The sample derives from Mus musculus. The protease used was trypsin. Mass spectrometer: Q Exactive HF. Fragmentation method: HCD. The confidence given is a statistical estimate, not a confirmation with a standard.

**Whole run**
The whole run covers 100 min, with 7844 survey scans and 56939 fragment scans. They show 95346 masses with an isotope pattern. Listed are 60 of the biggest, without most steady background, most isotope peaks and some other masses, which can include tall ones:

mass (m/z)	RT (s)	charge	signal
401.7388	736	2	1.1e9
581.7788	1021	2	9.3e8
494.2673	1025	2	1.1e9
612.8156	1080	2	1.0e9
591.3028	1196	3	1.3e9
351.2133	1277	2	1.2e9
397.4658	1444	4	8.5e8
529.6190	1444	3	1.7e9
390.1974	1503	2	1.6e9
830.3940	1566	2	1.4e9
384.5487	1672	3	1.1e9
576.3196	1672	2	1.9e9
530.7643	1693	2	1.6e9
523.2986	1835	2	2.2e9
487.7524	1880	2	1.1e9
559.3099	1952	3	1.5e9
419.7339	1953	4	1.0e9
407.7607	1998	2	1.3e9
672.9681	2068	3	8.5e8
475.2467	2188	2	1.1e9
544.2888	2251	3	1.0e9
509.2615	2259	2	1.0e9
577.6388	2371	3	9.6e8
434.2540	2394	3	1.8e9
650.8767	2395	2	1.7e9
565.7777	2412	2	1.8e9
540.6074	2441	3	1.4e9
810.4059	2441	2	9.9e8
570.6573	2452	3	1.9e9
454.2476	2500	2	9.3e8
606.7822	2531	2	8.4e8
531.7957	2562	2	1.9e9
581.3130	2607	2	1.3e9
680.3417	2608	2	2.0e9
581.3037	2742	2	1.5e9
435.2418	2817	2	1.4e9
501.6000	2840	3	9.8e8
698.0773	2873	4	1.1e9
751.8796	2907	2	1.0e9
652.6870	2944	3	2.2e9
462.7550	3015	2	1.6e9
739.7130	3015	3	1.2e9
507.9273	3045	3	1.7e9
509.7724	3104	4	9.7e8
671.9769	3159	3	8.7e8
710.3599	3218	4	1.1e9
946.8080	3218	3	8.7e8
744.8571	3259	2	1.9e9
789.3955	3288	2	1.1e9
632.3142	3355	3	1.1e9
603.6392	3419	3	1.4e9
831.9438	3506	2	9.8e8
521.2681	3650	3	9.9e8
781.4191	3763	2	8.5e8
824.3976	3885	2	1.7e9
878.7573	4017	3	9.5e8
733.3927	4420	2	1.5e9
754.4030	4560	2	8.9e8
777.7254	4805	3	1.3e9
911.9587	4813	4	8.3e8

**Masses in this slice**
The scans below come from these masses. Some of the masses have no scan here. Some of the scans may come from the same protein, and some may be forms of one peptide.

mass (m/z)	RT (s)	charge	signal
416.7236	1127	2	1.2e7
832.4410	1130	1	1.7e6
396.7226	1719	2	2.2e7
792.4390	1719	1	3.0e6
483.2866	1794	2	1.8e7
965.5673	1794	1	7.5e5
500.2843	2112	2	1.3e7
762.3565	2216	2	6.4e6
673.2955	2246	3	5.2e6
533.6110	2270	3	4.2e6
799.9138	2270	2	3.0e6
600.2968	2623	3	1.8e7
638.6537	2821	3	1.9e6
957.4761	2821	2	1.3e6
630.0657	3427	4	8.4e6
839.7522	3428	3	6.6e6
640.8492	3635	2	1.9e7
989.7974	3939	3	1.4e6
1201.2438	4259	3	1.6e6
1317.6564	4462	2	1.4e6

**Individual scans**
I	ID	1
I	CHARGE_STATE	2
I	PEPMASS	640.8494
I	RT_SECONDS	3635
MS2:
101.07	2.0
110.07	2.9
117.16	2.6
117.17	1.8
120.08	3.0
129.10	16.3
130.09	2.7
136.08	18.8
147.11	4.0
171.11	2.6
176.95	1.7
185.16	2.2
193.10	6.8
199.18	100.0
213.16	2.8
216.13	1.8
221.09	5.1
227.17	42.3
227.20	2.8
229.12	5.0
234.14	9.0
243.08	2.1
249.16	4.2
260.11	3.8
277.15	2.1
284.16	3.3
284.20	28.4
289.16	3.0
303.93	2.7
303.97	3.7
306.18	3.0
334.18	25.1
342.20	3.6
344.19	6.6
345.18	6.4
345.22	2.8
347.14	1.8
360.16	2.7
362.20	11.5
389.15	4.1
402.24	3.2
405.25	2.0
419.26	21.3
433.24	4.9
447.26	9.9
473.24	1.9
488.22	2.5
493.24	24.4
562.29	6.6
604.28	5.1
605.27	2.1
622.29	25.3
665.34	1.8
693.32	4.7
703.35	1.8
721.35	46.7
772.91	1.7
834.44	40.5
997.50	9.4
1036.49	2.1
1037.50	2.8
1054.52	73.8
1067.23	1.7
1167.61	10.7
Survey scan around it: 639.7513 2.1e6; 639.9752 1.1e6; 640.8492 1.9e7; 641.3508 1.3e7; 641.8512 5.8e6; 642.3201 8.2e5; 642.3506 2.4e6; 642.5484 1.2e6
Hits: {"ILGYIVEMQSK": "99%"}
From: Titin (Ttn, A2ASS6)
Assigned peaks: 147.11 = y1, 234.14 = y2, 362.20 = y3, 493.24 = y4, 622.29 = y5, 721.35 = y6, 834.44 = y7, 997.50 = y8, 1054.52 = y9, 1167.61 = y10, 227.17 = b2, 284.20 = b3, 447.26 = b4, 129.10 = y1-H2O, 130.09 = y1-NH3, 216.13 = y2-H2O, 344.19 = y3-H2O, 345.18 = y3-NH3, 604.28 = y5-H2O, 1037.50 = y9-NH3, 199.18 = a2, 419.26 = a4, 171.11 = int. LG, 185.16 = int. IV-CO, 193.10 = int. GY-CO, 213.16 = int. IV, 221.09 = int. GY, 229.12 = int. VE, 249.16 = int. YI-CO, 260.11 = int. MQ, 277.15 = int. YI, 334.18 = int. LGY, 342.20 = int. IVE, 347.14 = int. MQS, 360.16 = int. VEM, 389.15 = int. EMQ, 433.24 = int. GYIV, 473.24 = int. IVEM, 101.07 = imm(Q), 136.08 = imm(Y)

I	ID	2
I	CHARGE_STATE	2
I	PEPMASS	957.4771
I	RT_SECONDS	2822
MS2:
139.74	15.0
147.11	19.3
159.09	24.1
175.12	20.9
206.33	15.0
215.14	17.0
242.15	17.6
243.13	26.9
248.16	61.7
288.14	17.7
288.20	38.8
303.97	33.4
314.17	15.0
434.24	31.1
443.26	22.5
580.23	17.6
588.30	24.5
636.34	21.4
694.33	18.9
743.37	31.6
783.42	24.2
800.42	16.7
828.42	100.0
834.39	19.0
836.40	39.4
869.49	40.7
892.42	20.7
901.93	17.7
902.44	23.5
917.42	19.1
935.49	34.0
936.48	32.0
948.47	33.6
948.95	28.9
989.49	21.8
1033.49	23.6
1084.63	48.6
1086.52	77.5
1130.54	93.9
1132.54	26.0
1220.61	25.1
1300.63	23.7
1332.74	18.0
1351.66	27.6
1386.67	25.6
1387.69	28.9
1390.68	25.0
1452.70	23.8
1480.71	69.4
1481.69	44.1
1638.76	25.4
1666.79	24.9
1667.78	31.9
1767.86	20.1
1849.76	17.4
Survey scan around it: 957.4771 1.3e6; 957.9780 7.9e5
Hits: {"LEADVSGRPPPTMEWTK": "99%"}
From: Titin (Ttn, A2ASS6)
Assigned peaks: 147.11 = y1, 248.16 = y2, 434.24 = y3, 694.33 = y5, 892.42 = y7, 989.49 = y8, 1086.52 = y9, 1386.67 = y12, 743.37 = y13++, 836.40 = y15++, 243.13 = b2, 314.17 = b3, 828.42 = b8, 1220.61 = b12, 1351.66 = b13, 1480.71 = b14, 1666.79 = b15, 1767.86 = b16, 215.14 = a2, 800.42 = a8, 1452.70 = a14, 948.47 = p-H2O++, 948.95 = p-NH3++, 288.14 = int. WT, 159.09 = imm(W), 1387.69 = y12 13C

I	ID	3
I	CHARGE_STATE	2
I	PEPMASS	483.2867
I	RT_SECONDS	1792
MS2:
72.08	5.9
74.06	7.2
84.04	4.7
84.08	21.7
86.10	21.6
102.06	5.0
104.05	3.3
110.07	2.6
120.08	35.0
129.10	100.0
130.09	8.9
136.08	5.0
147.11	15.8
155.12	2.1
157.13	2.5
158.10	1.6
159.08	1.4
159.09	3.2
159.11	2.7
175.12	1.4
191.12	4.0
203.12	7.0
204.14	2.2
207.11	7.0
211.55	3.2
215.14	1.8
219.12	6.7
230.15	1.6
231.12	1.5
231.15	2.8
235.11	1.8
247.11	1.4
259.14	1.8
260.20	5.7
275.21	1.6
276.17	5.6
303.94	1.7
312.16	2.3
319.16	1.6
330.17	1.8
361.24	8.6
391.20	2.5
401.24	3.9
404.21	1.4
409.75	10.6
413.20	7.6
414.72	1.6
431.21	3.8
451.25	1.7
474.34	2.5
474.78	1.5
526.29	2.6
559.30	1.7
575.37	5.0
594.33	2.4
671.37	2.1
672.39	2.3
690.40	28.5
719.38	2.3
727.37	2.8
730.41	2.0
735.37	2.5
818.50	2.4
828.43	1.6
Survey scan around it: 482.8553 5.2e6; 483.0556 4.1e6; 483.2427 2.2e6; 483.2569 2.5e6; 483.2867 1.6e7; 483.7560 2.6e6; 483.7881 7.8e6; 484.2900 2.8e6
Hits: {"FKDTITLK": "99%"}
From: Titin (Ttn, A2ASS6)
Assigned peaks: 147.11 = y1, 260.20 = y2, 361.24 = y3, 575.37 = y5, 690.40 = y6, 818.50 = y7, 409.75 = y7++, 276.17 = b2, 391.20 = b3, 129.10 = y1-H2O, 130.09 = y1-NH3, 672.39 = y6-H2O, 401.24 = y7-NH3++, 259.14 = b2-NH3, 312.16 = int. DTI-H2O, 330.17 = int. DTI, 431.21 = int. DTIT, 74.06 = imm(T), 84.08 = imm(K-NH3), 86.10 = imm(L/I), 120.08 = imm(F)

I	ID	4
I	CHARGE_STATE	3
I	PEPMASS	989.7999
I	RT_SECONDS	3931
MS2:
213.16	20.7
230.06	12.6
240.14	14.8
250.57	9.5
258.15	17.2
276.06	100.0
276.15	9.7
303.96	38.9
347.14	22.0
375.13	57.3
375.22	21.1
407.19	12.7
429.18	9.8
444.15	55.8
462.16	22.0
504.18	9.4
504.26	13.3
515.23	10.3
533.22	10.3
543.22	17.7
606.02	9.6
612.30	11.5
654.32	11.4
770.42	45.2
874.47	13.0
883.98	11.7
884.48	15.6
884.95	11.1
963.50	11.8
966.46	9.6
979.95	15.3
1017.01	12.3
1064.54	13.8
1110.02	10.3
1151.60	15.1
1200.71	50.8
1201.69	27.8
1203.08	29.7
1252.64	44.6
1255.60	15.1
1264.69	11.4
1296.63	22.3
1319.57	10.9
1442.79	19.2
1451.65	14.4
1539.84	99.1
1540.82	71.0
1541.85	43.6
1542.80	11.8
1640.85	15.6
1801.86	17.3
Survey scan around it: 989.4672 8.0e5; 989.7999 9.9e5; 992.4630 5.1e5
Hits: {"C[Carbamidomethyl]DVSVGEWTMC[Carbamidomethyl]TPPTGINKTNLEVEK as its M+2 isotope": "90%"}
From: Titin (Ttn, A2ASS6)
Assigned peaks: 276.15 = y2, 375.22 = y3, 504.26 = y4, 1442.79 = y13, 1539.84 = y14, 770.42 = y14++, 1640.85 = y15, 1017.01 = y18++, 1110.02 = y19++, 1203.08 = y21++, 276.06 = b2, 375.13 = b3, 462.16 = b4, 258.15 = y2-H2O, 444.15 = b4-H2O, 543.22 = b5-H2O, 347.14 = a3

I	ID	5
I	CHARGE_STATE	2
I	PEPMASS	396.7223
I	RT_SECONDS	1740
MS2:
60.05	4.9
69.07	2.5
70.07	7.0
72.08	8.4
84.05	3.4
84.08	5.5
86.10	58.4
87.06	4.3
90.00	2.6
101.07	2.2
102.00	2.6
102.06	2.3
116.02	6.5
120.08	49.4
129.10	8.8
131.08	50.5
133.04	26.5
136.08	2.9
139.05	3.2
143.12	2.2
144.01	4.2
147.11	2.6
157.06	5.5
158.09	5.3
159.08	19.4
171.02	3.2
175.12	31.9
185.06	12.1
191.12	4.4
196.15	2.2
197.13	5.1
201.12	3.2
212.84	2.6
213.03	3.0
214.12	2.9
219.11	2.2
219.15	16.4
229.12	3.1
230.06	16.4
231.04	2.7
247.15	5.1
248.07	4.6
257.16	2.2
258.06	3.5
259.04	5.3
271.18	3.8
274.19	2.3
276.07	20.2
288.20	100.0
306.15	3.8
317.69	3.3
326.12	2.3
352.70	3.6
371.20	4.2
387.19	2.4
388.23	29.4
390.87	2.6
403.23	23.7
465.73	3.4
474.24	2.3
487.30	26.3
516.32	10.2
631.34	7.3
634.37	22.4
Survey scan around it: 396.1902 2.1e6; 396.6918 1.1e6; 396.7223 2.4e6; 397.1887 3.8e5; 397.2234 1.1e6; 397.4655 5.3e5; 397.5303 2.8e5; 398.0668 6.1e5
Hits: {"SAFVNVR": "99%"}
From: Titin (Ttn, A2ASS6)
Assigned peaks: 175.12 = y1, 274.19 = y2, 388.23 = y3, 487.30 = y4, 634.37 = y5, 317.69 = y5++, 159.08 = b2, 306.15 = b3, 158.09 = y1-NH3, 257.16 = y2-NH3, 371.20 = y3-NH3, 60.05 = a1, 131.08 = a2, 72.08 = imm(V), 87.06 = imm(N), 120.08 = imm(F)

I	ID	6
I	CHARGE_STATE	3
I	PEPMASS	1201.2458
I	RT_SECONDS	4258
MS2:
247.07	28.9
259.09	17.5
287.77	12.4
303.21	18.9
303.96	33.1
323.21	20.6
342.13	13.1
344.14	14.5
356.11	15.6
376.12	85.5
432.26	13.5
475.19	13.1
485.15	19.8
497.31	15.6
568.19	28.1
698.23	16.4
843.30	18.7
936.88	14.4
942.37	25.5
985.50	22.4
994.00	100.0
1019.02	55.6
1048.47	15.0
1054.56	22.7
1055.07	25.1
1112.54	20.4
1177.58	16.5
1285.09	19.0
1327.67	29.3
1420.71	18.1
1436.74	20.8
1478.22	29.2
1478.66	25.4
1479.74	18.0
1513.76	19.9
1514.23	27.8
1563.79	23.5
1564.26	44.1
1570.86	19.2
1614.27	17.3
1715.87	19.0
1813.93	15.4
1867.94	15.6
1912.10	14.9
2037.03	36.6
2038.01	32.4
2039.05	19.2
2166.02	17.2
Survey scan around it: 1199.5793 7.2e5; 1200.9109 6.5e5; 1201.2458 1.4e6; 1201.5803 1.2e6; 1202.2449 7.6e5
Hits: {"MDEVTADSVTLSWEPPKYDGGSSINNYIVEKR as its M+1 isotope": "60%"}
From: Titin (Ttn, A2ASS6), if the peptide is right
Assigned peaks: 303.21 = y2, 432.26 = y3, 1436.74 = y13, 2037.03 = y18, 1019.02 = y18++, 1563.79 = y28++, 247.07 = b2, 376.12 = b3, 475.19 = b4, 323.21 = int. PPK, 344.14 = int. DEV

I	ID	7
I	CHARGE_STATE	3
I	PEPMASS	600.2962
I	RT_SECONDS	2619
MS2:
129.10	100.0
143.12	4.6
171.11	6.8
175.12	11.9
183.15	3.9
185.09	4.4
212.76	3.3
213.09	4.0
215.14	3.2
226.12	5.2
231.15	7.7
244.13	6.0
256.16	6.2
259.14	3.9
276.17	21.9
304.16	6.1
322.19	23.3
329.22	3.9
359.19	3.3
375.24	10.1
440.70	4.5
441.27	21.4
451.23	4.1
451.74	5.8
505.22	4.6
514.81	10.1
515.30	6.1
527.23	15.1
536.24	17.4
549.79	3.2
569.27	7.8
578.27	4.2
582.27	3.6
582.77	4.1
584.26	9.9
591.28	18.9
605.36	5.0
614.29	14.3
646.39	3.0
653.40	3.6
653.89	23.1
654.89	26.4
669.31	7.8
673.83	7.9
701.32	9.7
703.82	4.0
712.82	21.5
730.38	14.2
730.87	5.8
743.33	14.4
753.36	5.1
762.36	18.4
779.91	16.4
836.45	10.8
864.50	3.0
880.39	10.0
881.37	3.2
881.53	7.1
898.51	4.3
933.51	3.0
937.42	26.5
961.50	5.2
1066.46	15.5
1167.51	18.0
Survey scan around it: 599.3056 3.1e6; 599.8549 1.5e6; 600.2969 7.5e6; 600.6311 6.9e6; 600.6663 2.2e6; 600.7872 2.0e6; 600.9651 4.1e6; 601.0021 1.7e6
Hits: {"FKVSGLTEGHEYEFR": "99%"}
From: Titin (Ttn, A2ASS6)
Assigned peaks: 175.12 = y1, 322.19 = y2, 451.23 = y3, 226.12 = y3++, 614.29 = y4, 743.33 = y5, 880.39 = y6, 440.70 = y6++, 937.42 = y7, 1066.46 = y8, 1167.51 = y9, 584.26 = y9++, 669.31 = y11++, 712.82 = y12++, 762.36 = y13++, 276.17 = b2, 375.24 = b3, 703.82 = y12-H2O++, 753.36 = y13-H2O++, 259.14 = b2-NH3, 451.74 = b9-NH3++, 244.13 = int. VSG, 359.19 = int. SGLT

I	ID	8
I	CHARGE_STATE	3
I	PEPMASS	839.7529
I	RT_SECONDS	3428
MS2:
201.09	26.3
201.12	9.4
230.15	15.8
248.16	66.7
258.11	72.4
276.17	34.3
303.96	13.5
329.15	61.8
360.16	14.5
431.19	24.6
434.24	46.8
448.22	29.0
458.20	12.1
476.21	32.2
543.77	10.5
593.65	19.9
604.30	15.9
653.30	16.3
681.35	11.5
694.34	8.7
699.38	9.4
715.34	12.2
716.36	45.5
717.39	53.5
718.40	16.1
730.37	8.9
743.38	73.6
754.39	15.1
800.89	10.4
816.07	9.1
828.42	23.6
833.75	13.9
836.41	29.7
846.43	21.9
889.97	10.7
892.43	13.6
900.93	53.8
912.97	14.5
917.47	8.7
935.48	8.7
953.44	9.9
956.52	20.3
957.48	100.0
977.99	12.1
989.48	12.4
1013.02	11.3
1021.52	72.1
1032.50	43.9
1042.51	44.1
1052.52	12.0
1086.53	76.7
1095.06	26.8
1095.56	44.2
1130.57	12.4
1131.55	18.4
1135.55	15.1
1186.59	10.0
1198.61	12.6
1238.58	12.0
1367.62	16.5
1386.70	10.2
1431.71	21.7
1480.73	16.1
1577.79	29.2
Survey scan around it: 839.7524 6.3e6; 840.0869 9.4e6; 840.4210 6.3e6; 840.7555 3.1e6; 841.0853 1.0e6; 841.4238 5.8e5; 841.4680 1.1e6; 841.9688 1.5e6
Against scan 2, this peptide measures about 603.30 Da heavier. The peaks in common include scan 2's y2, y3, y7, y8, y9, y13++ and y15++. Moved by the same mass: that scan's b2 to 846.43 (b8 here), b3 to 917.47 (b9 here), b8 to 1431.71 (b14 here).
Hits: {"AGEAFKLEADVSGRPPPTMEWTK": "99%"}
From: Titin (Ttn, A2ASS6)
Assigned peaks: 248.16 = y2, 434.24 = y3, 892.43 = y7, 989.48 = y8, 1086.53 = y9, 543.77 = y9++, 743.38 = y13++, 800.89 = y14++, 836.41 = y15++, 900.93 = y16++, 957.48 = y17++, 1021.52 = y18++, 1095.06 = y19++, 1130.57 = y20++, 816.07 = y22+++, 258.11 = b3, 329.15 = b4, 476.21 = b5, 604.30 = b6, 717.39 = b7, 846.43 = b8, 917.47 = b9, 1032.50 = b10, 1431.71 = b14, 716.36 = b14++, 977.99 = b19++, 1042.51 = b20++, 1135.55 = b21++, 230.15 = y2-H2O, 1186.59 = y21-NH3++, 458.20 = b5-H2O, 699.38 = b7-H2O, 828.42 = b8-H2O, 448.22 = a5, 833.75 = p-H2O+++, 201.09 = int. EA, 276.17 = int. FK, 1095.56 = y19++ 13C

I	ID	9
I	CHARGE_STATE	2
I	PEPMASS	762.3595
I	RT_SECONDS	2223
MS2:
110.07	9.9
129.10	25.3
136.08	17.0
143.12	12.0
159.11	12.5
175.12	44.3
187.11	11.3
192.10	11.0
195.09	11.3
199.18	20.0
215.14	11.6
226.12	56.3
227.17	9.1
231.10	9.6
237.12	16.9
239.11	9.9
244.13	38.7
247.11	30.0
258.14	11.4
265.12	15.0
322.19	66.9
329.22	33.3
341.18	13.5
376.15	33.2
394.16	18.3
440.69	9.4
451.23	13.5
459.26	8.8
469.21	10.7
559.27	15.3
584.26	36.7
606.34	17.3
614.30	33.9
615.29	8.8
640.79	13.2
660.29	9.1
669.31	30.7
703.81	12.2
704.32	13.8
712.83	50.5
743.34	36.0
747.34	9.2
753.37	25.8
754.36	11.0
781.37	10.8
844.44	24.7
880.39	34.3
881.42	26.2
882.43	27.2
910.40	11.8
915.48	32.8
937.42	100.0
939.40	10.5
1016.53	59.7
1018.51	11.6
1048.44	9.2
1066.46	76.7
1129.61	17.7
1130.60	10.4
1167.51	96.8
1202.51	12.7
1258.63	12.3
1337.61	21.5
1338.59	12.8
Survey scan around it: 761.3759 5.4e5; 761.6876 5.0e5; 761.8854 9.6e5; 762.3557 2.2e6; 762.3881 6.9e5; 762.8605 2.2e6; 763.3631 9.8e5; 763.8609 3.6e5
Against scan 7, this peptide measures about 275.16 Da lighter. The peaks in common include scan 7's y6, y6++, y7, y8, y9, y9++, y11++ and y12++.
Hits: {"VSGLTEGHEYEFR": "99%"}
From: Titin (Ttn, A2ASS6)
Assigned peaks: 175.12 = y1, 322.19 = y2, 451.23 = y3, 614.30 = y4, 743.34 = y5, 880.39 = y6, 440.69 = y6++, 937.42 = y7, 469.21 = y7++, 1066.46 = y8, 1167.51 = y9, 584.26 = y9++, 640.79 = y10++, 1337.61 = y11, 669.31 = y11++, 712.83 = y12++, 187.11 = b2, 244.13 = b3, 1048.44 = y8-H2O, 704.32 = y12-NH3++, 226.12 = b3-H2O, 159.11 = a2, 195.09 = int. GH, 215.14 = int. LT, 231.10 = int. TE, 258.14 = int. SGL, 110.07 = imm(H), 136.08 = imm(Y)

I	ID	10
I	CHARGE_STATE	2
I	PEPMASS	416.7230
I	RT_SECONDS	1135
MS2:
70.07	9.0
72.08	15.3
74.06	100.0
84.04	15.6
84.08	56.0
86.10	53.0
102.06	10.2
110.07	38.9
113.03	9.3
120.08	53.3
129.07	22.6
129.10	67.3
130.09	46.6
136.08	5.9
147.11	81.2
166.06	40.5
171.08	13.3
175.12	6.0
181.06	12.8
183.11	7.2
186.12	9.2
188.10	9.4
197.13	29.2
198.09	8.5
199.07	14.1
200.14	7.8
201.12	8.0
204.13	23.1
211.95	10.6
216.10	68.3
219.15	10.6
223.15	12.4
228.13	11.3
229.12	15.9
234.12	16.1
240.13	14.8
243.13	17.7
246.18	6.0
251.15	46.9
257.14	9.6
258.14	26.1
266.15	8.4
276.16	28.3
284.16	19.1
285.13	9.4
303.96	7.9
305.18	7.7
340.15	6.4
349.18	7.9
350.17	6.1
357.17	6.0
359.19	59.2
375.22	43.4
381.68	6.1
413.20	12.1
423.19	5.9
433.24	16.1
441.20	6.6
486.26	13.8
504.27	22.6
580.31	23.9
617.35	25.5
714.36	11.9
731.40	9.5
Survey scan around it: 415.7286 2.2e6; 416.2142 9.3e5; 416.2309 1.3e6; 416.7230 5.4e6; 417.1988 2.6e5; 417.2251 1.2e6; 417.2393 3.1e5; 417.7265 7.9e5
Hits: {"TNLEVEK": "99%"}
From: Titin (Ttn, A2ASS6)
Assigned peaks: 147.11 = y1, 276.16 = y2, 375.22 = y3, 504.27 = y4, 617.35 = y5, 731.40 = y6, 216.10 = b2, 129.10 = y1-H2O, 130.09 = y1-NH3, 258.14 = y2-H2O, 486.26 = y4-H2O, 714.36 = y6-NH3, 198.09 = b2-H2O, 199.07 = b2-NH3, 441.20 = b4-NH3, 74.06 = a1, 188.10 = a2, 200.14 = int. NL-CO, 201.12 = int. EV-CO, 228.13 = int. NL, 229.12 = int. EV, 243.13 = int. LE, 357.17 = int. NLE, 72.08 = imm(V), 84.04 = imm(E-H2O), 84.08 = imm(K-NH3), 86.10 = imm(L/I), 102.06 = imm(E)

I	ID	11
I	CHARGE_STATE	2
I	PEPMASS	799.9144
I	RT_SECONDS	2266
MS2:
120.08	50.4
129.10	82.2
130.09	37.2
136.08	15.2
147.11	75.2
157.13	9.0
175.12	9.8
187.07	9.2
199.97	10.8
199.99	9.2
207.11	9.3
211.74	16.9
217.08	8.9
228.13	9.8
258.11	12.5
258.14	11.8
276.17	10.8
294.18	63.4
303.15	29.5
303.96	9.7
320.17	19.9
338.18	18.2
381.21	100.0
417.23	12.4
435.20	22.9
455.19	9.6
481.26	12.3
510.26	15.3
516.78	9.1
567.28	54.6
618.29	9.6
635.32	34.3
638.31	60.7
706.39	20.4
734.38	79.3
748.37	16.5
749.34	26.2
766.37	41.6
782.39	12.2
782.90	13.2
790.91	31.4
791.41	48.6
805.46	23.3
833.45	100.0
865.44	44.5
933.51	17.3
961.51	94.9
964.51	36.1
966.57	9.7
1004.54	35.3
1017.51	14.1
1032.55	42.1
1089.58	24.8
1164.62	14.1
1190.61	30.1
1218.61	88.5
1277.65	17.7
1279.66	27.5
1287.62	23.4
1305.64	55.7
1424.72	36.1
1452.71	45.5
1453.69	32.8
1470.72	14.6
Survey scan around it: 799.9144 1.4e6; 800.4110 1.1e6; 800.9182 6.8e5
Hits: {"YRDTVVVQAGESFK": "99%"}
From: Titin (Ttn, A2ASS6)
Assigned peaks: 147.11 = y1, 294.18 = y2, 381.21 = y3, 510.26 = y4, 567.28 = y5, 638.31 = y6, 766.37 = y7, 865.44 = y8, 964.51 = y9, 1164.62 = y11, 1279.66 = y12, 320.17 = b2, 435.20 = b3, 635.32 = b5, 734.38 = b6, 833.45 = b7, 417.23 = b7++, 961.51 = b8, 481.26 = b8++, 1032.55 = b9, 516.78 = b9++, 1089.58 = b10, 1218.61 = b11, 1305.64 = b12, 1452.71 = b13, 129.10 = y1-H2O, 130.09 = y1-NH3, 276.17 = y2-H2O, 748.37 = y7-H2O, 749.34 = y7-NH3, 303.15 = b2-NH3, 618.29 = b5-NH3, 1287.62 = b12-H2O, 706.39 = a6, 805.46 = a7, 933.51 = a8, 1190.61 = a11, 1277.65 = a12, 1424.72 = a13, 790.91 = p-H2O++, 791.41 = p-NH3++, 187.07 = int. GE, 217.08 = int. DT, 228.13 = int. VQ, 258.11 = int. AGE, 120.08 = imm(F), 136.08 = imm(Y)

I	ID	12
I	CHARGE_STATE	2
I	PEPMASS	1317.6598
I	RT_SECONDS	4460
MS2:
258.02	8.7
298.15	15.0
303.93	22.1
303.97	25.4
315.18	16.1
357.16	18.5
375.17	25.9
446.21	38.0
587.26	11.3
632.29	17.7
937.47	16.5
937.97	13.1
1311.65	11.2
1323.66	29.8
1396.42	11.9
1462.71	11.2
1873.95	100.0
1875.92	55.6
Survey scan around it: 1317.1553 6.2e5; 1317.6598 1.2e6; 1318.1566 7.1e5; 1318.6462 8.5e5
Hits: {"C[Carbamidomethyl]TLAWKPPLQDGGSDITNYIVER as its M+1 isotope": "60%"}
From: Titin (Ttn, A2ASS6), if the peptide is right
Assigned peaks: 1323.66 = y12, 1873.95 = y17, 937.47 = y17++, 375.17 = b3, 446.21 = b4, 632.29 = b5, 357.16 = b3-H2O

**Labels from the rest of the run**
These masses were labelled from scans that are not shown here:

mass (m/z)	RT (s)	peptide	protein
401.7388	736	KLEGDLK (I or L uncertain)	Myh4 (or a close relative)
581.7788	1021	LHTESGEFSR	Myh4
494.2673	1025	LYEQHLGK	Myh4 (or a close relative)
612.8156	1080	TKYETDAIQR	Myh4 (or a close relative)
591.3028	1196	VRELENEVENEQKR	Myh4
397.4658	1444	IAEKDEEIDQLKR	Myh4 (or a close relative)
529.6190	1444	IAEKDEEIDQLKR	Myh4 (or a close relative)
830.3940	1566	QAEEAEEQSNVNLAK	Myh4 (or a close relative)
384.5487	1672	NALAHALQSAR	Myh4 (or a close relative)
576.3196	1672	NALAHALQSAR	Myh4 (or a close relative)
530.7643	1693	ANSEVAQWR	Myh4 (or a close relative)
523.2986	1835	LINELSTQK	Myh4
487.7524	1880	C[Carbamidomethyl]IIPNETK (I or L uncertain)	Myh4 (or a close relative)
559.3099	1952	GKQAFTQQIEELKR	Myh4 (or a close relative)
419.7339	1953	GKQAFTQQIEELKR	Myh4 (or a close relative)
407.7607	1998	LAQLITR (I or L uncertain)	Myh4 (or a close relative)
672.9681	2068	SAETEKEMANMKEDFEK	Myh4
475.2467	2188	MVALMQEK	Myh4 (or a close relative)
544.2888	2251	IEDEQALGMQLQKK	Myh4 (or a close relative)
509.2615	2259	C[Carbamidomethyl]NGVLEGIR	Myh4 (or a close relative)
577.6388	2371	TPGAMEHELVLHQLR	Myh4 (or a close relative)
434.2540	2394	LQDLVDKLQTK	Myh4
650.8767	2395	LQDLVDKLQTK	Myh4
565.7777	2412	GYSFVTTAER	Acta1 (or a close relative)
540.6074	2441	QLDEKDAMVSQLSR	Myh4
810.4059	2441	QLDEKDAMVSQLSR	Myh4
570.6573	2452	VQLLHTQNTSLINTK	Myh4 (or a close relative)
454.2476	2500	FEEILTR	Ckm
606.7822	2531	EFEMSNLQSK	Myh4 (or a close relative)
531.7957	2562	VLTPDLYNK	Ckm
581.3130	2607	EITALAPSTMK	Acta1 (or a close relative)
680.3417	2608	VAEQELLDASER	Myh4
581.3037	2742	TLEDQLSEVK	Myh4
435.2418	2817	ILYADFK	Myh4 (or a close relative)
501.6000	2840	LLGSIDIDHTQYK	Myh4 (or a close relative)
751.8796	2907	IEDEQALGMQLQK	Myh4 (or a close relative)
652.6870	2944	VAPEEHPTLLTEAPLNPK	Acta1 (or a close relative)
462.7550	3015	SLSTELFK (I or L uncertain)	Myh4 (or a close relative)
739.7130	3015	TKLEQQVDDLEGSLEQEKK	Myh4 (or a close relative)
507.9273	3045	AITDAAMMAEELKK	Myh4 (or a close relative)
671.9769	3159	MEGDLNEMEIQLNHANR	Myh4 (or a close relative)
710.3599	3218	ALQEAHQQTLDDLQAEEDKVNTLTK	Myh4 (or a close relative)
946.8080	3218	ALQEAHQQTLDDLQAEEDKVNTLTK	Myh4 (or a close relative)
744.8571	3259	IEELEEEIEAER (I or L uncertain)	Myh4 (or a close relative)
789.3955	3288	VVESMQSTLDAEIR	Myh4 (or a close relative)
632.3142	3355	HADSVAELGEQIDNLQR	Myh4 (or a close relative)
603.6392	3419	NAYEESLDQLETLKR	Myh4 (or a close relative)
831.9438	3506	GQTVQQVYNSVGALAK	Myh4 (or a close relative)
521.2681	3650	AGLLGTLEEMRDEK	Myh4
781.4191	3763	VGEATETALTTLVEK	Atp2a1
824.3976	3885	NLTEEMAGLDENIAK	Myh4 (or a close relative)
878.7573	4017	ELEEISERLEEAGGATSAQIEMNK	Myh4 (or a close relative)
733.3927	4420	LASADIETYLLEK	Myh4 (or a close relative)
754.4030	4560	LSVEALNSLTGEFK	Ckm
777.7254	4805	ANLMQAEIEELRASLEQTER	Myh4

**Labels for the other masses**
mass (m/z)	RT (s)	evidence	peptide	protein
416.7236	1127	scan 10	TNLEVEK	Ttn
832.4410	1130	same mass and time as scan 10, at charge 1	TNLEVEK	Ttn
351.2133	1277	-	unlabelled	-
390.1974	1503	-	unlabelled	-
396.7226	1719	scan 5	SAFVNVR	Ttn
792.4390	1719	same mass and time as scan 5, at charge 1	SAFVNVR	Ttn
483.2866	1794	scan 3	FKDTITLK	Ttn
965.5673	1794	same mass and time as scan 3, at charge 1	FKDTITLK	Ttn
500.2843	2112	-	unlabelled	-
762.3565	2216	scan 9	VSGLTEGHEYEFR	Ttn
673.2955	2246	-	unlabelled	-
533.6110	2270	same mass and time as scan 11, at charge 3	YRDTVVVQAGESFK	Ttn
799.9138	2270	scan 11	YRDTVVVQAGESFK	Ttn
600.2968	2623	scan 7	FKVSGLTEGHEYEFR	Ttn
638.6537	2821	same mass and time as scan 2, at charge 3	LEADVSGRPPPTMEWTK	Ttn
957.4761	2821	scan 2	LEADVSGRPPPTMEWTK	Ttn
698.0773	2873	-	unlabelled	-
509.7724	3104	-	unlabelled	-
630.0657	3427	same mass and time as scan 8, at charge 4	AGEAFKLEADVSGRPPPTMEWTK	Ttn
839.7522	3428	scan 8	AGEAFKLEADVSGRPPPTMEWTK	Ttn
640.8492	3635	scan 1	ILGYIVEMQSK	Ttn
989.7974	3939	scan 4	C[Carbamidomethyl]DVSVGEWTMC[Carbamidomethyl]TPPTGINKTNLEVEK as its M+2 isotope	Ttn
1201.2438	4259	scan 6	MDEVTADSVTLSWEPPKYDGGSSINNYIVEKR as its M+1 isotope (uncertain)	Ttn, if the peptide is right
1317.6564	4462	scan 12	C[Carbamidomethyl]TLAWKPPLQDGGSDITNYIVER as its M+1 isotope (uncertain)	Ttn, if the peptide is right
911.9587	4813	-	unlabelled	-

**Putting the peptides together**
- Scans 1, 2, 3, 4, 5, 7, 8, 9, 10 and 11: 10 peptides of Titin (Ttn, A2ASS6). These scans cover residues 23256-23286, 23503-23517, 23730-23736, 23869-23879, 24338-24351 and 24666-24691 of its 35213 residues. Scans 6 and 12 may belong here too.